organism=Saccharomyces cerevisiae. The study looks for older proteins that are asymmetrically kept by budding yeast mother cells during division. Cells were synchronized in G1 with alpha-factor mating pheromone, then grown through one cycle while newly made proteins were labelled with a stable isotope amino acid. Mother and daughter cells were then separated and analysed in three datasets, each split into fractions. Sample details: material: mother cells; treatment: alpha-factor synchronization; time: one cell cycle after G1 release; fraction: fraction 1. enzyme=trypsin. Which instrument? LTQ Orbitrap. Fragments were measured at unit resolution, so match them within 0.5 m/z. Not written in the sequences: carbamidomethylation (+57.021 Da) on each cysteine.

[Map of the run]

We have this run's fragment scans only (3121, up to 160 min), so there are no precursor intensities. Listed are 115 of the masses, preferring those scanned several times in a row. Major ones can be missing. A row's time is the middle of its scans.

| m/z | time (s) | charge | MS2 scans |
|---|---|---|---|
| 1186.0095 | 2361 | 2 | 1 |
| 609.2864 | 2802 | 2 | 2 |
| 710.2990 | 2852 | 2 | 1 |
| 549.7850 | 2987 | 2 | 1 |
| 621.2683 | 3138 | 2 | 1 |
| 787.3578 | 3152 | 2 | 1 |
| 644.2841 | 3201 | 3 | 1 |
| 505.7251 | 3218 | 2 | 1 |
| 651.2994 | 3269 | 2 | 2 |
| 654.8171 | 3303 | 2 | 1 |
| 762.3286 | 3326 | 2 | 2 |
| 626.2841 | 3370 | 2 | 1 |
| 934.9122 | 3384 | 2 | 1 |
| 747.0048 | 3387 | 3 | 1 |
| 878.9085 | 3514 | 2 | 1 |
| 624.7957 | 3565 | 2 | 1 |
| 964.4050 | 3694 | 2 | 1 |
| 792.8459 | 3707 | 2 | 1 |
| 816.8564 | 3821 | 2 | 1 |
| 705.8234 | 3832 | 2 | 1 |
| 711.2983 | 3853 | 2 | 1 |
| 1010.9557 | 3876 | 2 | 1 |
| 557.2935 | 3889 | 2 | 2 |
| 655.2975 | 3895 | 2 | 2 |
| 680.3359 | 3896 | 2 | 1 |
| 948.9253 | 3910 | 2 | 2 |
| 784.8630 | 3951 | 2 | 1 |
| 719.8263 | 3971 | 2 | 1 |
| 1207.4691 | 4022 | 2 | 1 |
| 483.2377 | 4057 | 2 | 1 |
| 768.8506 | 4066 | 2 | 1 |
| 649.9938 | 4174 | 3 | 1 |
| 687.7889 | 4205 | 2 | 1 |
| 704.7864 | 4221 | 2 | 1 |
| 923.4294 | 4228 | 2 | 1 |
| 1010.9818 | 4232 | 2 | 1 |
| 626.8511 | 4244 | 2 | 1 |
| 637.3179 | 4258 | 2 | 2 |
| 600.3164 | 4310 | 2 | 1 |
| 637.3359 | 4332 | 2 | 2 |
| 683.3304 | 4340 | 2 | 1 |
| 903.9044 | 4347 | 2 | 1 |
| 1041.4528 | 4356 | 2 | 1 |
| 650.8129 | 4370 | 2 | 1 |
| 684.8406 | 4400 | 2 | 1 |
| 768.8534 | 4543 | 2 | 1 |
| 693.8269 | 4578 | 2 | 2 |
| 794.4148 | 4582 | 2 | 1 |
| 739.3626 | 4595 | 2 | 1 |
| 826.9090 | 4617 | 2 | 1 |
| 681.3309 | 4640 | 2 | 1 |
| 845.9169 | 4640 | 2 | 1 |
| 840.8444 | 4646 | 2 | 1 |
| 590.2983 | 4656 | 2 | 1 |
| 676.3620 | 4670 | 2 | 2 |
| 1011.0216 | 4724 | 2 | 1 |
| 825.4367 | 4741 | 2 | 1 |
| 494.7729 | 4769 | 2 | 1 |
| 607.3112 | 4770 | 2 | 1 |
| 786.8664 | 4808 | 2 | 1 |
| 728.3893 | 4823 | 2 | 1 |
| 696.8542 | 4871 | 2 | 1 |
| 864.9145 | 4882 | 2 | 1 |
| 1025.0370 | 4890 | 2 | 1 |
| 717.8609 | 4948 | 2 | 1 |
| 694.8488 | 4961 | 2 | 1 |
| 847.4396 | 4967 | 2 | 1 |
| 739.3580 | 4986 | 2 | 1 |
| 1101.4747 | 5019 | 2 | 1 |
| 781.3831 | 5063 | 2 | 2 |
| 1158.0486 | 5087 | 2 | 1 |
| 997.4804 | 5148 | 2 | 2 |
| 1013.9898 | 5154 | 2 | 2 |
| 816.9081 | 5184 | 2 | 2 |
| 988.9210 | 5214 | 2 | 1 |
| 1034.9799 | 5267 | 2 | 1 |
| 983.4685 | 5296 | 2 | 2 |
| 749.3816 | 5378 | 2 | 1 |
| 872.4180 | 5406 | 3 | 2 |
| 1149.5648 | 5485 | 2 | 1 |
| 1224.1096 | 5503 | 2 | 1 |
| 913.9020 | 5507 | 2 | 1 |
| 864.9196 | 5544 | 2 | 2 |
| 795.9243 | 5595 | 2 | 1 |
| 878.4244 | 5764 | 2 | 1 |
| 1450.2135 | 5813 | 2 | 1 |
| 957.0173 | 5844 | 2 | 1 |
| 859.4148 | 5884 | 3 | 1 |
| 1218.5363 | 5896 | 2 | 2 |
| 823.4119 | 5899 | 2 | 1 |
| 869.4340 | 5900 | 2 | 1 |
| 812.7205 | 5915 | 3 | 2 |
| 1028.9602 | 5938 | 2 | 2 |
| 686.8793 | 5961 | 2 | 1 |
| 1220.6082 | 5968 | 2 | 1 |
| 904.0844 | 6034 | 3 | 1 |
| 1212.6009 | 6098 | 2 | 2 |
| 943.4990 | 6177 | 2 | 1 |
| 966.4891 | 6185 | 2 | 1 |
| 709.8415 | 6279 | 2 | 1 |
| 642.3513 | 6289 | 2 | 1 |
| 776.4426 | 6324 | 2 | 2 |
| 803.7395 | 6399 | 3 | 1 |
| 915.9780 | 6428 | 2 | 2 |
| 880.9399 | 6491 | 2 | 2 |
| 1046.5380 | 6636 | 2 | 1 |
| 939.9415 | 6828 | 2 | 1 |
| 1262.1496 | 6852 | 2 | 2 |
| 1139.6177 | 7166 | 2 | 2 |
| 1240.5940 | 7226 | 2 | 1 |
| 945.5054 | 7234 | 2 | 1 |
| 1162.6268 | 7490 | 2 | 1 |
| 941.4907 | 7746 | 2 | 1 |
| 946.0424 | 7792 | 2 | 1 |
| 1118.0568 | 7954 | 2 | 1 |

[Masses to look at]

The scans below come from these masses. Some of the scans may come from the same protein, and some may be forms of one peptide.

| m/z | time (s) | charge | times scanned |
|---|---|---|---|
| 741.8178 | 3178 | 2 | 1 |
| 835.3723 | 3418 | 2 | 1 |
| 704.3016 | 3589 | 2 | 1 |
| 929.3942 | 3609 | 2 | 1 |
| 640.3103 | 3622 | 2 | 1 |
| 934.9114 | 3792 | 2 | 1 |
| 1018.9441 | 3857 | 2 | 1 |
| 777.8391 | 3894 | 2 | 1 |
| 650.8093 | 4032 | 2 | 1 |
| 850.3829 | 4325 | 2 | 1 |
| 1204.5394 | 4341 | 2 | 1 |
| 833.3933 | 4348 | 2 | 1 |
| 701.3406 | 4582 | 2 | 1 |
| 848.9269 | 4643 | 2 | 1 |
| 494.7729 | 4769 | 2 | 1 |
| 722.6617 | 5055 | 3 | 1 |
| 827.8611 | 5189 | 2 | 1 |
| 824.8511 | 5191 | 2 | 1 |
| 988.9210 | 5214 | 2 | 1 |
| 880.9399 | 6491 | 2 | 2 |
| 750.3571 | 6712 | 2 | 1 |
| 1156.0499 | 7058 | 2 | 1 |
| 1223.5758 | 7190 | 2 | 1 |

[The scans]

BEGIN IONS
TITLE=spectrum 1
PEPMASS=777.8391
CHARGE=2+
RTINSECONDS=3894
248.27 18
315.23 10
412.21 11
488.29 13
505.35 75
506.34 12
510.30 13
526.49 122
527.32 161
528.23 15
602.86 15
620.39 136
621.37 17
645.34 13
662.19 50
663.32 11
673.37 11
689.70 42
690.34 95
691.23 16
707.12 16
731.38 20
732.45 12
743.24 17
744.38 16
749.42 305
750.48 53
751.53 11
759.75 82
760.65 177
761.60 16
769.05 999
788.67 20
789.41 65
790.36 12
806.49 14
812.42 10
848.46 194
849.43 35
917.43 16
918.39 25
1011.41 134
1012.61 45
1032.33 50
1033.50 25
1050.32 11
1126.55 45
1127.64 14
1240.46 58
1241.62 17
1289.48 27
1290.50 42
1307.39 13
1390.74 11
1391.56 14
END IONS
Hits:
* QWNDYVEDQETK - 99%
Fragment ions: [(505.35, "y4"), (620.39, "y5"), (749.42, "y6"), (848.46, "y7"), (1011.41, "y8"), (1126.55, "y9"), (1240.46, "y10"), (731.38, "y6-H2O"), (527.32, "b4-NH3"), (690.34, "b5-NH3"), (789.41, "b6-NH3"), (918.39, "b7-NH3"), (1032.33, "b8-H2O"), (1289.48, "b10-H2O"), (1290.50, "b10-NH3"), (769.05, "precursor-H2O^2+"), (506.34, "y4 M+1"), (528.23, "b4-NH3 M+1"), (621.37, "y5 M+1"), (691.23, "b5-NH3 M+1"), (750.48, "y6 M+1"), (790.36, "b6-NH3 M+1"), (849.43, "y7 M+1"), (1012.61, "y8 M+1"), (1127.64, "y9 M+1"), (1241.62, "y10 M+1")]

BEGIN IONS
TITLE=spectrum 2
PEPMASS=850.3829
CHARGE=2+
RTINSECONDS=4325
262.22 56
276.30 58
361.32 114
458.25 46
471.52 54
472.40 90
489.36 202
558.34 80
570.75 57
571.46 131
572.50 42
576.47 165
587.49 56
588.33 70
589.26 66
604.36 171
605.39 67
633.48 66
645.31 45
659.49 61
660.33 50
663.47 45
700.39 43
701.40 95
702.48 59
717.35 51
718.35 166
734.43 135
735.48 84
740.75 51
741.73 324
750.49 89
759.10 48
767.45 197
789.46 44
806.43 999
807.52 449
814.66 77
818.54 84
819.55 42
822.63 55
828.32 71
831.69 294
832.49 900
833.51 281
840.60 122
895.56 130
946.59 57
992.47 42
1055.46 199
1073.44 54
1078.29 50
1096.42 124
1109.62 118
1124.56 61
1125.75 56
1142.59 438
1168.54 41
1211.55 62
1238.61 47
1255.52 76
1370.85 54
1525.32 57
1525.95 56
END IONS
Hits:
* SLEDLSCQYDNTVR - 99%
Fragment ions: [(489.36, "y4"), (604.36, "y5"), (767.45, "y6"), (895.56, "y7"), (1055.46, "y8"), (1142.59, "y9"), (1255.52, "y10"), (558.34, "b5"), (645.31, "b6"), (1096.42, "b9"), (1211.55, "b10"), (472.40, "y4-NH3"), (1124.56, "y9-H2O"), (1238.61, "y10-NH3"), (750.49, "y12^2+ or y6-NH3"), (605.39, "y5 M+1")]

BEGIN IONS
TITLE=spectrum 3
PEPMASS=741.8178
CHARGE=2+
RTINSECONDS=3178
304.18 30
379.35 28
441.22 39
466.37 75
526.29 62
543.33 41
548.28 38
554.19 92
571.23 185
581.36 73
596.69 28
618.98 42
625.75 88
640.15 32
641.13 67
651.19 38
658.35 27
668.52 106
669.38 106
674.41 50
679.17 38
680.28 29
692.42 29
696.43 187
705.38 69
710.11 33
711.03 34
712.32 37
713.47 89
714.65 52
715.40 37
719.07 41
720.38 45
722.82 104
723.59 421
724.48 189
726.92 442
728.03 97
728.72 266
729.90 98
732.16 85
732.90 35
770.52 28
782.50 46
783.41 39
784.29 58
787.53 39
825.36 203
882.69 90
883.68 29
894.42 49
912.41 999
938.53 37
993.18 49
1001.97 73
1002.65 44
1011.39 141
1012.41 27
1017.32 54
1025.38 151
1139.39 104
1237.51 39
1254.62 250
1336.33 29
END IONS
Hits:
* VEDNLSEDDSTMK - 99%
Fragment ions: [(379.35, "y3"), (466.37, "y4"), (581.36, "y5"), (696.43, "y6"), (825.36, "y7"), (912.41, "y8"), (1025.38, "y9"), (1139.39, "y10"), (1254.62, "y11"), (692.42, "y12^2+"), (571.23, "b5"), (658.35, "b6"), (787.53, "b7"), (1017.32, "b9"), (894.42, "y8-H2O"), (1237.51, "y11-NH3"), (441.22, "b4-NH3"), (554.19, "b5-NH3"), (543.33, "a5"), (732.90, "precursor-H2O^2+")]

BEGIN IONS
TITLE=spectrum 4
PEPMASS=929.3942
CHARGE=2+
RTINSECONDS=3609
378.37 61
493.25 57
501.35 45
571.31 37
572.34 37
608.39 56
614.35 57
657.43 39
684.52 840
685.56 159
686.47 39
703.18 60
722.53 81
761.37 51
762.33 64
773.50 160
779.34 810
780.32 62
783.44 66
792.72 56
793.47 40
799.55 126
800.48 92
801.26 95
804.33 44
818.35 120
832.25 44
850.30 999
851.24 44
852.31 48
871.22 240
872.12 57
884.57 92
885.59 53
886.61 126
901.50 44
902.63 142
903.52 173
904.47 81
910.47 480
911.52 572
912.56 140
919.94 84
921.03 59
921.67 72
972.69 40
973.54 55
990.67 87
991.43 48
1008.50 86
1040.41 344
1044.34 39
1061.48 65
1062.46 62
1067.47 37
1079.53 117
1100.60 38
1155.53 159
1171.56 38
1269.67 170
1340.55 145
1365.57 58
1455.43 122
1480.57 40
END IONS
Hits:
* WSEDANDLAAGNDDSSGK(+6.02) - 85%
Fragment ions: [(614.35, "y6"), (1040.41, "y11"), (1155.53, "y12"), (1269.67, "y13"), (1340.55, "y14"), (1455.43, "y15"), (792.72, "y16^2+"), (703.18, "b6"), (818.35, "b7"), (571.31, "b5-H2O"), (801.26, "b7-NH3"), (903.52, "a8")]

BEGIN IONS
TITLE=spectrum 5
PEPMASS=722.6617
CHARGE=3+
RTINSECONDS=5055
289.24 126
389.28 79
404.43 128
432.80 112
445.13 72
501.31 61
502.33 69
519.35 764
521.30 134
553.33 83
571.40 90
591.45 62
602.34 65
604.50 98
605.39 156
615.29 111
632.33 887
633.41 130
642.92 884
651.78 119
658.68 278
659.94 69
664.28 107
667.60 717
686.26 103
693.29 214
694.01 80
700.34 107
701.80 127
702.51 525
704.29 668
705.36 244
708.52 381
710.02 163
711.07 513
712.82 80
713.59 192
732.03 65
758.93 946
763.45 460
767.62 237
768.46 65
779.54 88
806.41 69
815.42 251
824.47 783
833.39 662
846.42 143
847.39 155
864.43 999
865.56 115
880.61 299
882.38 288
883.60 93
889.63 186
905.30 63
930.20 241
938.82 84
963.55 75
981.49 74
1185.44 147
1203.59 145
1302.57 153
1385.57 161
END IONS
Hits:
* TGMVSDIEPDGTVTMLDDNR - 99%
Fragment ions: [(289.24, "y2"), (404.43, "y3"), (519.35, "y4"), (632.33, "y5"), (763.45, "y6"), (864.43, "y7"), (432.80, "y7^2+"), (963.55, "y8"), (667.60, "y12^2+"), (732.03, "y13^2+"), (889.63, "y16^2+"), (938.82, "y17^2+"), (389.28, "b4"), (591.45, "b6"), (704.29, "b7"), (833.39, "b8"), (1203.59, "b12"), (602.34, "b12^2+"), (1302.57, "b13"), (651.78, "b13^2+"), (702.51, "b14^2+"), (824.47, "b16^2+"), (882.38, "b17^2+"), (501.31, "y4-H2O"), (502.33, "y4-NH3"), (615.29, "y5-NH3"), (847.39, "y7-NH3"), (779.54, "y14-H2O^2+"), (880.61, "y16-H2O^2+"), (686.26, "b7-H2O"), (1185.44, "b12-H2O"), (642.92, "b13-H2O^2+"), (1385.57, "b14-H2O"), (693.29, "b14-H2O^2+"), (758.93, "b15-H2O^2+"), (815.42, "b8-H2O or b16-H2O^2+"), (633.41, "y5 M+1"), (705.36, "b7 M+1"), (865.56, "y7 M+1")]

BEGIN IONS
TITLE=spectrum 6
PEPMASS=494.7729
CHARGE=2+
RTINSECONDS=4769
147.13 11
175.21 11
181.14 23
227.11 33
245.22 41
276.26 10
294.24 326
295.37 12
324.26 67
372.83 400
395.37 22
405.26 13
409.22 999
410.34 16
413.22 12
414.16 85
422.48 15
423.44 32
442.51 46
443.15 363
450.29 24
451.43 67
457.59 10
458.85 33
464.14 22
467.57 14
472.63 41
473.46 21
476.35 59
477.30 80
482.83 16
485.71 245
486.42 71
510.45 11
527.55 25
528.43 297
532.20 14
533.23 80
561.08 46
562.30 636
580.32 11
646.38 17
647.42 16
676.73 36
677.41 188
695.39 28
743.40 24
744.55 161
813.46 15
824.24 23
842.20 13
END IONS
Hits: none found

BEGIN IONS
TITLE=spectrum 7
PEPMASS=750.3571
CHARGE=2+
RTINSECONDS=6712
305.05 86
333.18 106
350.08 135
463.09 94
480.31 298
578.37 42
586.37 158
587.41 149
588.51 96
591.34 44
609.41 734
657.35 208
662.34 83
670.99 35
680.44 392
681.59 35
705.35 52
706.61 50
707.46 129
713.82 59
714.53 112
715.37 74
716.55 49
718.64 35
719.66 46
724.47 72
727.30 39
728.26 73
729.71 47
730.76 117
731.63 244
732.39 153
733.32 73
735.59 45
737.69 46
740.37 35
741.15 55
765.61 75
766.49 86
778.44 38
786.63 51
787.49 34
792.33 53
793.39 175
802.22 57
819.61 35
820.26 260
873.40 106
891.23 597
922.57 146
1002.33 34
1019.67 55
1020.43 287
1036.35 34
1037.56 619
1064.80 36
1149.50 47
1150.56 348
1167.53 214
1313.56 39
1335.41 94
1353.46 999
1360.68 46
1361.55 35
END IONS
Hits:
* DAYIDEIAEFWK - 99%
Fragment ions: [(333.18, "y2"), (480.31, "y3"), (609.41, "y4"), (680.44, "y5"), (793.39, "y6"), (922.57, "y7"), (1037.56, "y8"), (1150.56, "y9"), (1313.56, "y10"), (657.35, "y10^2+"), (350.08, "b3"), (463.09, "b4"), (578.37, "b5"), (707.46, "b6"), (820.26, "b7"), (891.23, "b8"), (1020.43, "b9"), (1167.53, "b10"), (1353.46, "b11"), (591.34, "y4-H2O"), (662.34, "y5-H2O"), (802.22, "b7-H2O"), (873.40, "b8-H2O"), (1002.33, "b9-H2O"), (1149.50, "b10-H2O"), (1335.41, "b11-H2O"), (792.33, "a7"), (681.59, "y5 M+1")]

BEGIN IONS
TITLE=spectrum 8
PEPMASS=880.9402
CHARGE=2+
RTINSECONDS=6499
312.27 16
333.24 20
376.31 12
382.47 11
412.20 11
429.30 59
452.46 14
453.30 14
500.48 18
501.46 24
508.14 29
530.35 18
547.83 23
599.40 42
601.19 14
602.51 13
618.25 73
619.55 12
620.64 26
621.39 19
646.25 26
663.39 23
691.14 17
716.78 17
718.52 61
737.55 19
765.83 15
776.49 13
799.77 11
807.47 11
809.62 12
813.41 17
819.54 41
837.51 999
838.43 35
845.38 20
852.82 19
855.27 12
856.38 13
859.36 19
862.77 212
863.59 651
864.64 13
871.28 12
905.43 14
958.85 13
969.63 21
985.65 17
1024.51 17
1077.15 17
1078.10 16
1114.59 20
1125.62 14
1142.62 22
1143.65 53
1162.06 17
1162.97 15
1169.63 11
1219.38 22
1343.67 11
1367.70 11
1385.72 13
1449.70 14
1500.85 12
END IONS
Hits: unidentified

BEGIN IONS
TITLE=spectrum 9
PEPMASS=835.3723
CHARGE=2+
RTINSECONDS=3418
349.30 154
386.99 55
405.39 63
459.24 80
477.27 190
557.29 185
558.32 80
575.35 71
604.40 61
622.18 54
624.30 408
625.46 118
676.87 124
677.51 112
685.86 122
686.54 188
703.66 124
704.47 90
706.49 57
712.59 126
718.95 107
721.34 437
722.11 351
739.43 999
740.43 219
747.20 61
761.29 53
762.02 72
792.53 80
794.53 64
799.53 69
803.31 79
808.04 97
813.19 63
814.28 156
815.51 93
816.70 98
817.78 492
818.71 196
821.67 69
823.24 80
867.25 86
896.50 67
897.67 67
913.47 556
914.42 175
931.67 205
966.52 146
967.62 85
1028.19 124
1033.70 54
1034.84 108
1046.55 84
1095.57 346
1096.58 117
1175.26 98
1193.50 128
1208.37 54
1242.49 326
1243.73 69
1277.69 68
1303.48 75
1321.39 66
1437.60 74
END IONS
Hits:
* EVAQM(+15.99)EQVDFQDSK - 99%
Fragment ions: [(349.30, "y3"), (477.27, "y4"), (624.30, "y5"), (739.43, "y6"), (966.52, "y8"), (1095.57, "y9"), (1242.49, "y10"), (685.86, "y11^2+"), (721.34, "y12^2+"), (575.35, "b5"), (931.67, "b8"), (1046.55, "b9"), (1193.50, "b10"), (459.24, "y4-H2O"), (712.59, "y12-H2O^2+"), (762.02, "y13-H2O^2+"), (557.29, "b5-H2O"), (814.28, "b7-H2O"), (913.47, "b8-H2O"), (1303.48, "b11-H2O"), (625.46, "y5 M+1"), (740.43, "y6 M+1"), (967.62, "y8 M+1"), (1096.58, "y9 M+1")]

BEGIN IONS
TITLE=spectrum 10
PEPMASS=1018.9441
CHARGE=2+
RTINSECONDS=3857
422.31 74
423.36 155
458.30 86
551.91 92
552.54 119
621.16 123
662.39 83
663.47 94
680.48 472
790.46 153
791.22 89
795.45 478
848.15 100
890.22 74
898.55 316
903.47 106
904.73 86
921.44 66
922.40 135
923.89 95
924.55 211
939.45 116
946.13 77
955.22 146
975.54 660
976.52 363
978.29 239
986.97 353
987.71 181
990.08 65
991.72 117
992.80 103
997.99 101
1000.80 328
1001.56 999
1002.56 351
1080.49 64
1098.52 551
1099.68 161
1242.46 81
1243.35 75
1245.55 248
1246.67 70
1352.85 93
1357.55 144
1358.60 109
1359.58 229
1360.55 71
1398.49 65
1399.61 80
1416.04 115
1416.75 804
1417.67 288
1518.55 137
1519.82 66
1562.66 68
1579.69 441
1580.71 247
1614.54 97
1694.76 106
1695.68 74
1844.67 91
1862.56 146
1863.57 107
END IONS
Hits:
* AGITDYGNM(+15.99)SSEDQELER(+6.02) - 99%
Fragment ions: [(423.36, "y3"), (552.54, "y4"), (795.45, "y6"), (924.55, "y7"), (1098.52, "y9"), (1245.55, "y10"), (1359.58, "y11"), (1416.75, "y12"), (1579.69, "y13"), (790.46, "y13^2+"), (1694.76, "y14"), (848.15, "y14^2+"), (898.55, "y15^2+"), (955.22, "y16^2+"), (458.30, "b5"), (939.45, "b9"), (1242.46, "b12"), (1357.55, "b13"), (1614.54, "b15"), (662.39, "y5-H2O"), (663.47, "y5-NH3"), (1080.49, "y9-H2O"), (1398.49, "y12-H2O"), (1399.61, "y12-NH3"), (1562.66, "y13-NH3"), (946.13, "y16-H2O^2+"), (921.44, "b9-H2O"), (922.40, "b9-NH3"), (680.48, "y5 or y11^2+"), (1099.68, "y9 M+1"), (1243.35, "b12 M+1"), (1246.67, "y10 M+1"), (1358.60, "b13 M+1"), (1360.55, "y11 M+1"), (1417.67, "y12 M+1"), (1580.71, "y13 M+1"), (1695.68, "y14 M+1")]

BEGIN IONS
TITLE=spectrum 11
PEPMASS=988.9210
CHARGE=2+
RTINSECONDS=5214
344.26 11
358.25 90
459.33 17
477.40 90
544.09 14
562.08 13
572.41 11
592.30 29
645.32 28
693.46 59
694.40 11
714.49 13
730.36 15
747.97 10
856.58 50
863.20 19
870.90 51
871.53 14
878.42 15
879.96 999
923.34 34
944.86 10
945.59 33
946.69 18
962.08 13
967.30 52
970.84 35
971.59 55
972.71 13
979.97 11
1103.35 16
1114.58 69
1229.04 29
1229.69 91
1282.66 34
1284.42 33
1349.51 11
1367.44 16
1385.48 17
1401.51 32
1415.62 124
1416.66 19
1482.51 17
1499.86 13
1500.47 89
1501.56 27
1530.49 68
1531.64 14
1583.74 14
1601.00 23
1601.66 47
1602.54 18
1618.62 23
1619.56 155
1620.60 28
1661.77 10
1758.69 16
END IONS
Hits:
* MSPMDWDEEYTDLPNK(+6.02) - 99%
Fragment ions: [(477.40, "y4"), (592.30, "y5"), (693.46, "y6"), (856.58, "y7"), (1114.58, "y9"), (1229.69, "y10"), (1415.62, "y11"), (1530.49, "y12"), (879.96, "y14^2+"), (923.34, "y15^2+"), (1284.42, "b10"), (1500.47, "b12"), (967.30, "y8-H2O"), (870.90, "y14-H2O^2+"), (694.40, "y6 M+1"), (1416.66, "y11 M+1"), (1501.56, "b12 M+1"), (1531.64, "y12 M+1")]

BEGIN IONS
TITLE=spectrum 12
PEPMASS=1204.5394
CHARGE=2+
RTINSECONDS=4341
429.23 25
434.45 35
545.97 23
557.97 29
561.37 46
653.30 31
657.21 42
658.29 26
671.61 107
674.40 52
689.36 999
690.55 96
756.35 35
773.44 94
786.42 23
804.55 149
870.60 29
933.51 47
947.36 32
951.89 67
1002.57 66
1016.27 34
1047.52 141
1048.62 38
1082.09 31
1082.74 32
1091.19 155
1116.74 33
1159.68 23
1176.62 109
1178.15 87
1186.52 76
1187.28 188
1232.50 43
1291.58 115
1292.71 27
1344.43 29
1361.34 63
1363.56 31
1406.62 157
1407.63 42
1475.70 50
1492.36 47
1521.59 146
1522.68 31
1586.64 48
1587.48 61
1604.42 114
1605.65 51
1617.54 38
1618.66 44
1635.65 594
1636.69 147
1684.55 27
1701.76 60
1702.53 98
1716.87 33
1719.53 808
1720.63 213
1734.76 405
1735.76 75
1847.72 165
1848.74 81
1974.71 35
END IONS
Hits:
* VQEGFIVNDDDENEDPGTSISK - 99%
Fragment ions: [(434.45, "y4"), (689.36, "y7"), (804.55, "y8"), (933.51, "y9"), (1047.52, "y10"), (1176.62, "y11"), (1291.58, "y12"), (1406.62, "y13"), (1521.59, "y14"), (1635.65, "y15"), (1734.76, "y16"), (1847.72, "y17"), (1091.19, "y20^2+"), (561.37, "b5"), (674.40, "b6"), (773.44, "b7"), (1002.57, "b9"), (1232.50, "b11"), (1475.70, "b13"), (1719.53, "b15"), (1974.71, "b18"), (786.42, "y8-H2O"), (1618.66, "y15-NH3"), (1716.87, "y16-H2O"), (1082.09, "y20-H2O^2+"), (657.21, "b6-NH3"), (756.35, "b7-NH3"), (870.60, "b8-NH3"), (1586.64, "b14-H2O"), (1701.76, "b15-H2O"), (690.55, "y7 M+1"), (1048.62, "y10 M+1"), (1292.71, "y12 M+1"), (1407.63, "y13 M+1"), (1522.68, "y14 M+1"), (1636.69, "y15 M+1"), (1720.63, "b15 M+1"), (1735.76, "y16 M+1"), (1848.74, "y17 M+1")]

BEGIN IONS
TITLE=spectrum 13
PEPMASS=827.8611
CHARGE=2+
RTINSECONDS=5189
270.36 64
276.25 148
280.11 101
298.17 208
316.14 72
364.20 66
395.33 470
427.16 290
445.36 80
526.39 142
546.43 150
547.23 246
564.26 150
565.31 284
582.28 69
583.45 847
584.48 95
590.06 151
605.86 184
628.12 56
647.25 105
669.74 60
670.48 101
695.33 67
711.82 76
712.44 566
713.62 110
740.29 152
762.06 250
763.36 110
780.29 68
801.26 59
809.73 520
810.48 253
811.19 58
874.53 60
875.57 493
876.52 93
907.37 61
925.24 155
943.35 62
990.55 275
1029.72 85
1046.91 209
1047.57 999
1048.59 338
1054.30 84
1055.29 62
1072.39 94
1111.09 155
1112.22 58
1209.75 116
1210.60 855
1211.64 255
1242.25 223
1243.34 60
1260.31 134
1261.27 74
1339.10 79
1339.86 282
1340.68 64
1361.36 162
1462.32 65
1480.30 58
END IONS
Hits:
* EWEYGDYEGMLTR(+6.02) - 99%
Fragment ions: [(395.33, "y3"), (526.39, "y4"), (583.45, "y5"), (712.44, "y6"), (875.57, "y7"), (990.55, "y8"), (1047.57, "y9"), (1210.60, "y10"), (605.86, "y10^2+"), (1339.86, "y11"), (670.48, "y11^2+"), (316.14, "b2"), (445.36, "b3"), (780.29, "b6"), (943.35, "b7"), (1072.39, "b8"), (565.31, "y5-H2O"), (695.33, "y6-NH3"), (298.17, "b2-H2O"), (427.16, "b3-H2O"), (647.25, "b5-H2O"), (763.36, "y12^2+ or b6-NH3"), (584.48, "y5 M+1"), (713.62, "y6 M+1"), (876.52, "y7 M+1"), (1048.59, "y9 M+1"), (1211.64, "y10 M+1"), (1340.68, "y11 M+1")]

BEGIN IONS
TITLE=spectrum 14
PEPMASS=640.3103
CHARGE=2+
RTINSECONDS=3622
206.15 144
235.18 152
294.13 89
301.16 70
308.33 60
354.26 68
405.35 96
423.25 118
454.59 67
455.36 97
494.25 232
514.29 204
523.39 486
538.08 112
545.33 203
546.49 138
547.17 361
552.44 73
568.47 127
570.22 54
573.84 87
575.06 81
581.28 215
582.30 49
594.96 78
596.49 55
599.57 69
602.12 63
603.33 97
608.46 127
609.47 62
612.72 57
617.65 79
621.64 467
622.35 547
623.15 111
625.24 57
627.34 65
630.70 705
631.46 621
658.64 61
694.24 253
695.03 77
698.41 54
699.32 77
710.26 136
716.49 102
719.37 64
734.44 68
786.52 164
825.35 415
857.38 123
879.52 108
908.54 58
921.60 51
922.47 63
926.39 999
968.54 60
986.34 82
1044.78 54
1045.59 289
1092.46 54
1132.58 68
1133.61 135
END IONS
Hits: none found

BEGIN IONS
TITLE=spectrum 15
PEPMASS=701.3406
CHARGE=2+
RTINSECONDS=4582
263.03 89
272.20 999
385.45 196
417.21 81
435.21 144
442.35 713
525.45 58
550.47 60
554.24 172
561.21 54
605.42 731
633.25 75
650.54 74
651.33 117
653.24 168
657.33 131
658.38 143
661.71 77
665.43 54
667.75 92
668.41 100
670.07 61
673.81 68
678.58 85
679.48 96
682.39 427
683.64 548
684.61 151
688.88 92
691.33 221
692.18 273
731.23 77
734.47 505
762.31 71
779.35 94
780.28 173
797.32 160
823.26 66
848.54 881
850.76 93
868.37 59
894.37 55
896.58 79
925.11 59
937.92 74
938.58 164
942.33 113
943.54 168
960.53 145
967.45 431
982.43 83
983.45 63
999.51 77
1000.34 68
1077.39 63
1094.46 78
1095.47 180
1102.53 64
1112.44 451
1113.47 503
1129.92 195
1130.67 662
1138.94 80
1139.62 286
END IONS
Hits: no confident match

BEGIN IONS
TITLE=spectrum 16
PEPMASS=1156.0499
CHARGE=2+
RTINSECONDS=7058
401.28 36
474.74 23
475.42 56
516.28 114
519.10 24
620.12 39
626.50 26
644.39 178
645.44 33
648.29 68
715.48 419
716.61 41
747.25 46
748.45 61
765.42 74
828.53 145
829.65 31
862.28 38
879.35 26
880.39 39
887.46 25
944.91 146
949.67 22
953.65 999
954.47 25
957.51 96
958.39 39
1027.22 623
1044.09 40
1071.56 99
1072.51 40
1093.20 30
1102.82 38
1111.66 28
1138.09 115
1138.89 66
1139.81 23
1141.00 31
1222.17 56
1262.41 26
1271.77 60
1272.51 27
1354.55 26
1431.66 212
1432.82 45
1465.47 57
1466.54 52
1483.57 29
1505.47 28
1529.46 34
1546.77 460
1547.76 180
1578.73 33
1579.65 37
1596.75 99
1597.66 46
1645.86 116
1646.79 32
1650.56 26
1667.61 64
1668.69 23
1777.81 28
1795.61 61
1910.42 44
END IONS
Hits:
* EEFPYVDCISNELAQDLIR - 99%
Fragment ions: [(401.28, "y3"), (516.28, "y4"), (644.39, "y5"), (715.48, "y6"), (828.53, "y7"), (957.51, "y8"), (1071.56, "y9"), (1271.77, "y11"), (1431.66, "y12"), (1546.77, "y13"), (1645.86, "y14"), (953.65, "y16^2+"), (1027.22, "y17^2+"), (765.42, "b6"), (880.39, "b7"), (1354.55, "b11"), (1483.57, "b12"), (1596.75, "b13"), (1667.61, "b14"), (648.29, "b5-H2O"), (747.25, "b6-H2O"), (862.28, "b7-H2O"), (1578.73, "b13-H2O"), (1579.65, "b13-NH3"), (1777.81, "b15-H2O"), (944.91, "y16-H2O^2+ or y16-NH3^2+"), (645.44, "y5 M+1"), (716.61, "y6 M+1"), (829.65, "y7 M+1"), (958.39, "y8 M+1"), (1072.51, "y9 M+1"), (1432.82, "y12 M+1"), (1547.76, "y13 M+1"), (1597.66, "b13 M+1"), (1646.79, "y14 M+1"), (1668.69, "b14 M+1")]

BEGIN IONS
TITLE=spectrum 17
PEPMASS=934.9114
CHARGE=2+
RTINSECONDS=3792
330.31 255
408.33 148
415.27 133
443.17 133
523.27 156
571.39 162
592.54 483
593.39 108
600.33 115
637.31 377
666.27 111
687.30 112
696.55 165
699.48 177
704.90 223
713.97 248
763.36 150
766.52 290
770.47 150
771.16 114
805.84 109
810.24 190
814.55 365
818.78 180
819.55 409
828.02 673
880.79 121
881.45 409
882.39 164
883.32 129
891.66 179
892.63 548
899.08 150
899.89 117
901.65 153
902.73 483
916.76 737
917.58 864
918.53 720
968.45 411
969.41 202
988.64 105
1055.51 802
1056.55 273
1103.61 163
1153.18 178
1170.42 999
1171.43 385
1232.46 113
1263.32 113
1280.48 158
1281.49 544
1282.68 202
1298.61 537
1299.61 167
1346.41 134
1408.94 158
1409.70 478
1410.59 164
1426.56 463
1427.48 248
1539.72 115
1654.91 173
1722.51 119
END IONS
Hits:
* TIDIQQDSSDENDNFK - 99%
Fragment ions: [(408.33, "y3"), (523.27, "y4"), (637.31, "y5"), (766.52, "y6"), (881.45, "y7"), (968.45, "y8"), (1055.51, "y9"), (1170.42, "y10"), (1298.61, "y11"), (1426.56, "y12"), (713.97, "y12^2+"), (1539.72, "y13"), (770.47, "y13^2+"), (1654.91, "y14"), (828.02, "y14^2+"), (330.31, "b3"), (443.17, "b4"), (571.39, "b5"), (699.48, "b6"), (814.55, "b7"), (901.65, "b8"), (988.64, "b9"), (1103.61, "b10"), (1232.46, "b11"), (1346.41, "b12"), (1280.48, "y11-H2O"), (415.27, "a4"), (882.39, "y7 M+1"), (969.41, "y8 M+1"), (1056.55, "y9 M+1"), (1171.43, "y10 M+1"), (1299.61, "y11 M+1"), (1427.48, "y12 M+1")]

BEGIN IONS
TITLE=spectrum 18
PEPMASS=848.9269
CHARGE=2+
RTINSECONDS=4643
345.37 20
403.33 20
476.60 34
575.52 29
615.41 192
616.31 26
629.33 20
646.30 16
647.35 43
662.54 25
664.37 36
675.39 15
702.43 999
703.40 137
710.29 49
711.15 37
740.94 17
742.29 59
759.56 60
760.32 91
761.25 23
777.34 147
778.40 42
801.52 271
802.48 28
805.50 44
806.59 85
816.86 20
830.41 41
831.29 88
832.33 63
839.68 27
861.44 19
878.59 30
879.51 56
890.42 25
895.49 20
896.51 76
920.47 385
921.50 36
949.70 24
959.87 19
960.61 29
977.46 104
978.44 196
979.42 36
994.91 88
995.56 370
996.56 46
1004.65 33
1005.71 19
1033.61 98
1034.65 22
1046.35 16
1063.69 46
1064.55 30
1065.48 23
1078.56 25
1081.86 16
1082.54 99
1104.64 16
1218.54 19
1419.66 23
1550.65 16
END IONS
Hits:
* TDFDNAILVSPDAGGAK(+6.02) - 65%
* M(+15.99)EATSKIINEEKMR via the M+1 peak - 5%
The evidence is split between these peptides.
Fragment ions under the best match: [(920.47, "y10"), (1033.61, "y11"), (664.37, "b6"), (777.34, "b7"), (890.42, "b8"), (646.30, "b6-H2O"), (647.35, "b6-NH3"), (760.32, "b7-NH3"), (761.25, "b7-NH3 M+1"), (778.40, "b7 M+1"), (921.50, "y10 M+1"), (1034.65, "y11 M+1")]

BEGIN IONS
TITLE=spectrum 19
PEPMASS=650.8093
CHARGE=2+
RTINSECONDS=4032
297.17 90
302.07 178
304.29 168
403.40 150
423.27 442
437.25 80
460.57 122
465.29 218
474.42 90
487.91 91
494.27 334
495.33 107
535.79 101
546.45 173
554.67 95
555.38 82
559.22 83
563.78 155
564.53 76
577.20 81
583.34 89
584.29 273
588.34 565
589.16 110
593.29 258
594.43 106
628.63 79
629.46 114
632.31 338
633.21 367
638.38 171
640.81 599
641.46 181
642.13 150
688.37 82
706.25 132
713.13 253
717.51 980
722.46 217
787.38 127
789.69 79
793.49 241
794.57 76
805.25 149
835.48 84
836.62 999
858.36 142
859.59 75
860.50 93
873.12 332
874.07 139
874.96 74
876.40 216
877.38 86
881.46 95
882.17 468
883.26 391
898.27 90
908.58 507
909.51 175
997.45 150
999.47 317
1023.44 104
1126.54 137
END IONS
Hits:
* DDAYLENAVER(+6.02) - 95%
Fragment ions: [(836.62, "y7"), (999.47, "y8"), (535.79, "y9^2+"), (593.29, "y10^2+"), (302.07, "b3"), (465.29, "b4"), (437.25, "a4"), (642.13, "precursor-H2O^2+")]

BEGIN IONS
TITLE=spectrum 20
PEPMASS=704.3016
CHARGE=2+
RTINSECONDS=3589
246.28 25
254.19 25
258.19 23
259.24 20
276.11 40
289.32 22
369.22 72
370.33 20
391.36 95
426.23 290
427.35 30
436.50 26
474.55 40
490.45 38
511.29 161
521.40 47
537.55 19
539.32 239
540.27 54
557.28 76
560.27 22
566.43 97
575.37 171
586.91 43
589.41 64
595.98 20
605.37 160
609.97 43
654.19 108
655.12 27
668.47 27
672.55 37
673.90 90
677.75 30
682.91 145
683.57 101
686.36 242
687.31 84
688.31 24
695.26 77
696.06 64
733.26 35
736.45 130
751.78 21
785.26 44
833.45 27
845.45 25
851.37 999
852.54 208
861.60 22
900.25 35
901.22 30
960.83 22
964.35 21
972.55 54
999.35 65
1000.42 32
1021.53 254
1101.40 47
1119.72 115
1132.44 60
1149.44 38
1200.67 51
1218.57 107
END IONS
Hits:
* EEQGIDMDVDEK - 99%
Fragment ions: [(276.11, "y2"), (391.36, "y3"), (490.45, "y4"), (605.37, "y5"), (736.45, "y6"), (851.37, "y7"), (1021.53, "y9"), (511.29, "y9^2+"), (1149.44, "y10"), (575.37, "y10^2+"), (557.28, "b5"), (672.55, "b6"), (258.19, "y2-H2O"), (833.45, "y7-H2O"), (566.43, "y10-H2O^2+"), (369.22, "b3-H2O"), (539.32, "b5-H2O"), (654.19, "b6-H2O"), (785.26, "b7-H2O"), (999.35, "b9-H2O"), (426.23, "b4-H2O or y7^2+"), (655.12, "b6-H2O M+1"), (852.54, "y7 M+1")]

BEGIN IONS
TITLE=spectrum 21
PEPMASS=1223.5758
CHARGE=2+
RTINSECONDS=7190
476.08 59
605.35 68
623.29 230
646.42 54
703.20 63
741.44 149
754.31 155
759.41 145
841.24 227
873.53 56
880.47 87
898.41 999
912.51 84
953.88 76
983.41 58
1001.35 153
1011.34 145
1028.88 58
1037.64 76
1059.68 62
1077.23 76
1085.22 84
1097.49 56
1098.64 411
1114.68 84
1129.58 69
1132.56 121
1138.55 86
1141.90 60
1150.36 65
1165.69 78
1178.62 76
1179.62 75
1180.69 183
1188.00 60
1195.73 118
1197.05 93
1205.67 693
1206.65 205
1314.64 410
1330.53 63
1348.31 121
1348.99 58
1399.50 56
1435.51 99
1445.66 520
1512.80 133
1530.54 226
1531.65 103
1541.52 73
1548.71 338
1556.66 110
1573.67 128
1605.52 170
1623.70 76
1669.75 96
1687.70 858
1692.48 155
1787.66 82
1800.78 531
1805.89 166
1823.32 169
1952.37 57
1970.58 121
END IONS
Hits:
* AVSDSSVINQMTDSLGSMFTDIK - 99%
Fragment ions: [(476.08, "y4"), (623.29, "y5"), (754.31, "y6"), (841.24, "y7"), (898.41, "y8"), (1011.34, "y9"), (1098.64, "y10"), (1314.64, "y12"), (1445.66, "y13"), (1573.67, "y14"), (1687.70, "y15"), (1800.78, "y16"), (1037.64, "y19^2+"), (1138.55, "y21^2+"), (1188.00, "y22^2+"), (646.42, "b7"), (759.41, "b8"), (873.53, "b9"), (1001.35, "b10"), (1132.56, "b11"), (1348.31, "b13"), (1435.51, "b14"), (1548.71, "b15"), (1605.52, "b16"), (1692.48, "b17"), (1970.58, "b19"), (605.35, "y5-H2O"), (880.47, "y8-H2O"), (1556.66, "y14-NH3"), (1669.75, "y15-H2O"), (1129.58, "y21-H2O^2+"), (741.44, "b8-H2O"), (983.41, "b10-H2O"), (1330.53, "b13-H2O"), (1530.54, "b15-H2O"), (1805.89, "b18-H2O")]

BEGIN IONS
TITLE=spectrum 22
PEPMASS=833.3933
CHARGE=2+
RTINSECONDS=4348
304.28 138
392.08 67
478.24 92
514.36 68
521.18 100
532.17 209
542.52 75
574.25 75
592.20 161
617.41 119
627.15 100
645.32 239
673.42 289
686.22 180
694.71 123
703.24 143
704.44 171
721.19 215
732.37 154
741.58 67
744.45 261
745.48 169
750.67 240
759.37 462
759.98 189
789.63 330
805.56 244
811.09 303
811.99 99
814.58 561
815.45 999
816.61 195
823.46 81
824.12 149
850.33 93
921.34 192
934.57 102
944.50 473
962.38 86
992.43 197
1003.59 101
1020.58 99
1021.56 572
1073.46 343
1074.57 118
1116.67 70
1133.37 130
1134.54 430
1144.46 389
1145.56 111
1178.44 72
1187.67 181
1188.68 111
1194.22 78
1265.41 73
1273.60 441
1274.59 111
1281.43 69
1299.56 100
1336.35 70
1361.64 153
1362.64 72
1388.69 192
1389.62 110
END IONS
Hits:
* DSDDVISETSYSTLK(+6.02) - 99%
Fragment ions: [(617.41, "y5"), (704.44, "y6"), (805.56, "y7"), (934.57, "y8"), (1021.56, "y9"), (1134.54, "y10"), (532.17, "b5"), (645.32, "b6"), (732.37, "b7"), (962.38, "b9"), (1299.56, "b12"), (1003.59, "y9-H2O"), (1116.67, "y10-H2O"), (514.36, "b5-H2O"), (627.15, "b6-H2O"), (944.50, "b9-H2O"), (1281.43, "b12-H2O")]

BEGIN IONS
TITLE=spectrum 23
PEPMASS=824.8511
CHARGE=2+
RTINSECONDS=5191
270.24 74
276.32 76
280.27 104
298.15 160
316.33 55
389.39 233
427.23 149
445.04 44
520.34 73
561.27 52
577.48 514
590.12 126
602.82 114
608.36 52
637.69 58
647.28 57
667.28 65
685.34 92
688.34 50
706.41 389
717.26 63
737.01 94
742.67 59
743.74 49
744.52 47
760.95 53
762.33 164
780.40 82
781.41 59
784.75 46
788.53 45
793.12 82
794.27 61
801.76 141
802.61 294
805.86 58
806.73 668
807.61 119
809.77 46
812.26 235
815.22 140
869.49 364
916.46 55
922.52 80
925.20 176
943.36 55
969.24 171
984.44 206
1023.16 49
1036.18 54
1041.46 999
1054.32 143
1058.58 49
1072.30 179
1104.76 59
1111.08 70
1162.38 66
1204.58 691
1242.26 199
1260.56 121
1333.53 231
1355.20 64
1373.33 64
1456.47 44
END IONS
Against scan 13, this peptide measures about 6.02 Da lighter. Recurring here: scan 13's b2, b3, b6, b7 and b8. Moved by the same mass: that scan's y3 to 389.39, y4 to 520.34, y5 to 577.48, y6 to 706.41, y7 to 869.49.
Hits:
* EWEYGDYEGMLTR - 99%
Fragment ions: [(276.32, "y2"), (389.39, "y3"), (520.34, "y4"), (577.48, "y5"), (706.41, "y6"), (869.49, "y7"), (984.44, "y8"), (1041.46, "y9"), (1204.58, "y10"), (602.82, "y10^2+"), (1333.53, "y11"), (667.28, "y11^2+"), (316.33, "b2"), (445.04, "b3"), (608.36, "b4"), (780.40, "b6"), (943.36, "b7"), (1072.30, "b8"), (1260.56, "b10"), (688.34, "y6-H2O"), (298.15, "b2-H2O"), (427.23, "b3-H2O"), (590.12, "b4-H2O"), (647.28, "b5-H2O"), (762.33, "b6-H2O"), (925.20, "b7-H2O"), (1054.32, "b8-H2O"), (1456.47, "b12-H2O")]

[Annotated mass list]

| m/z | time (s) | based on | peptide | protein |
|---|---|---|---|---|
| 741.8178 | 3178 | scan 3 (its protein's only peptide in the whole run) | VEDNLSEDDSTMK | PTK2 (rests on one peptide) |
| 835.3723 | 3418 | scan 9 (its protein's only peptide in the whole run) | EVAQM(+15.99)EQVDFQDSK | RFC5 (rests on one peptide) |
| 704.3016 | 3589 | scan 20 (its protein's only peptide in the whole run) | EEQGIDMDVDEK | YBL028C (rests on one peptide) |
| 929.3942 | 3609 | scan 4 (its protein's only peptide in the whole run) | WSEDANDLAAGNDDSSGK(+6.02) | RFA2 (rests on one peptide) |
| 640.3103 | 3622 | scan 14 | no label | - |
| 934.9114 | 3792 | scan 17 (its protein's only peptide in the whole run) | TIDIQQDSSDENDNFK | FAR11 (rests on one peptide) |
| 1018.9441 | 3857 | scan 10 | AGITDYGNM(+15.99)SSEDQELER(+6.02) | SPT6 |
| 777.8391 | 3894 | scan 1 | QWNDYVEDQETK | YCR016W |
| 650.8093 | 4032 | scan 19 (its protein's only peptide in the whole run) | DDAYLENAVER(+6.02) | BNA3 (rests on one peptide) |
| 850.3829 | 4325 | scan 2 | SLEDLSCQYDNTVR | RPO31 |
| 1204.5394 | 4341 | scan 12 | VQEGFIVNDDDENEDPGTSISK | SPT6 |
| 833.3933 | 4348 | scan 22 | DSDDVISETSYSTLK(+6.02) | TCB3 |
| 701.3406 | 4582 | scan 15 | no label | - |
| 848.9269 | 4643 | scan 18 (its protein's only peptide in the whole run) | TDFDNAILVSPDAGGAK(+6.02) (uncertain) | PRS4, if the peptide is right (rests on one peptide) |
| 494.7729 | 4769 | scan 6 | no label | - |
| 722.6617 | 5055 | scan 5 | TGMVSDIEPDGTVTMLDDNR | UBA1 |
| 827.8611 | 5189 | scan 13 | EWEYGDYEGMLTR(+6.02) | SHB17 |
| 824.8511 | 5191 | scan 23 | EWEYGDYEGMLTR | SHB17 |
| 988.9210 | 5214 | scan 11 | MSPMDWDEEYTDLPNK(+6.02) | PCM1 |
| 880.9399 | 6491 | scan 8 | no label | - |
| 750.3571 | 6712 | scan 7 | DAYIDEIAEFWK | VPS75 |
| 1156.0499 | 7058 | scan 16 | EEFPYVDCISNELAQDLIR | NOP56 |
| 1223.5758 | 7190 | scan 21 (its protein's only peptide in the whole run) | AVSDSSVINQMTDSLGSMFTDIK | SFT1 (rests on one peptide) |

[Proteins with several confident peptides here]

- Scans 10 and 12: 2 peptides of Transcription elongation factor SPT6 (SPT6, P23615). These scans cover residues 56-77 and 331-348 of its 1451 residues.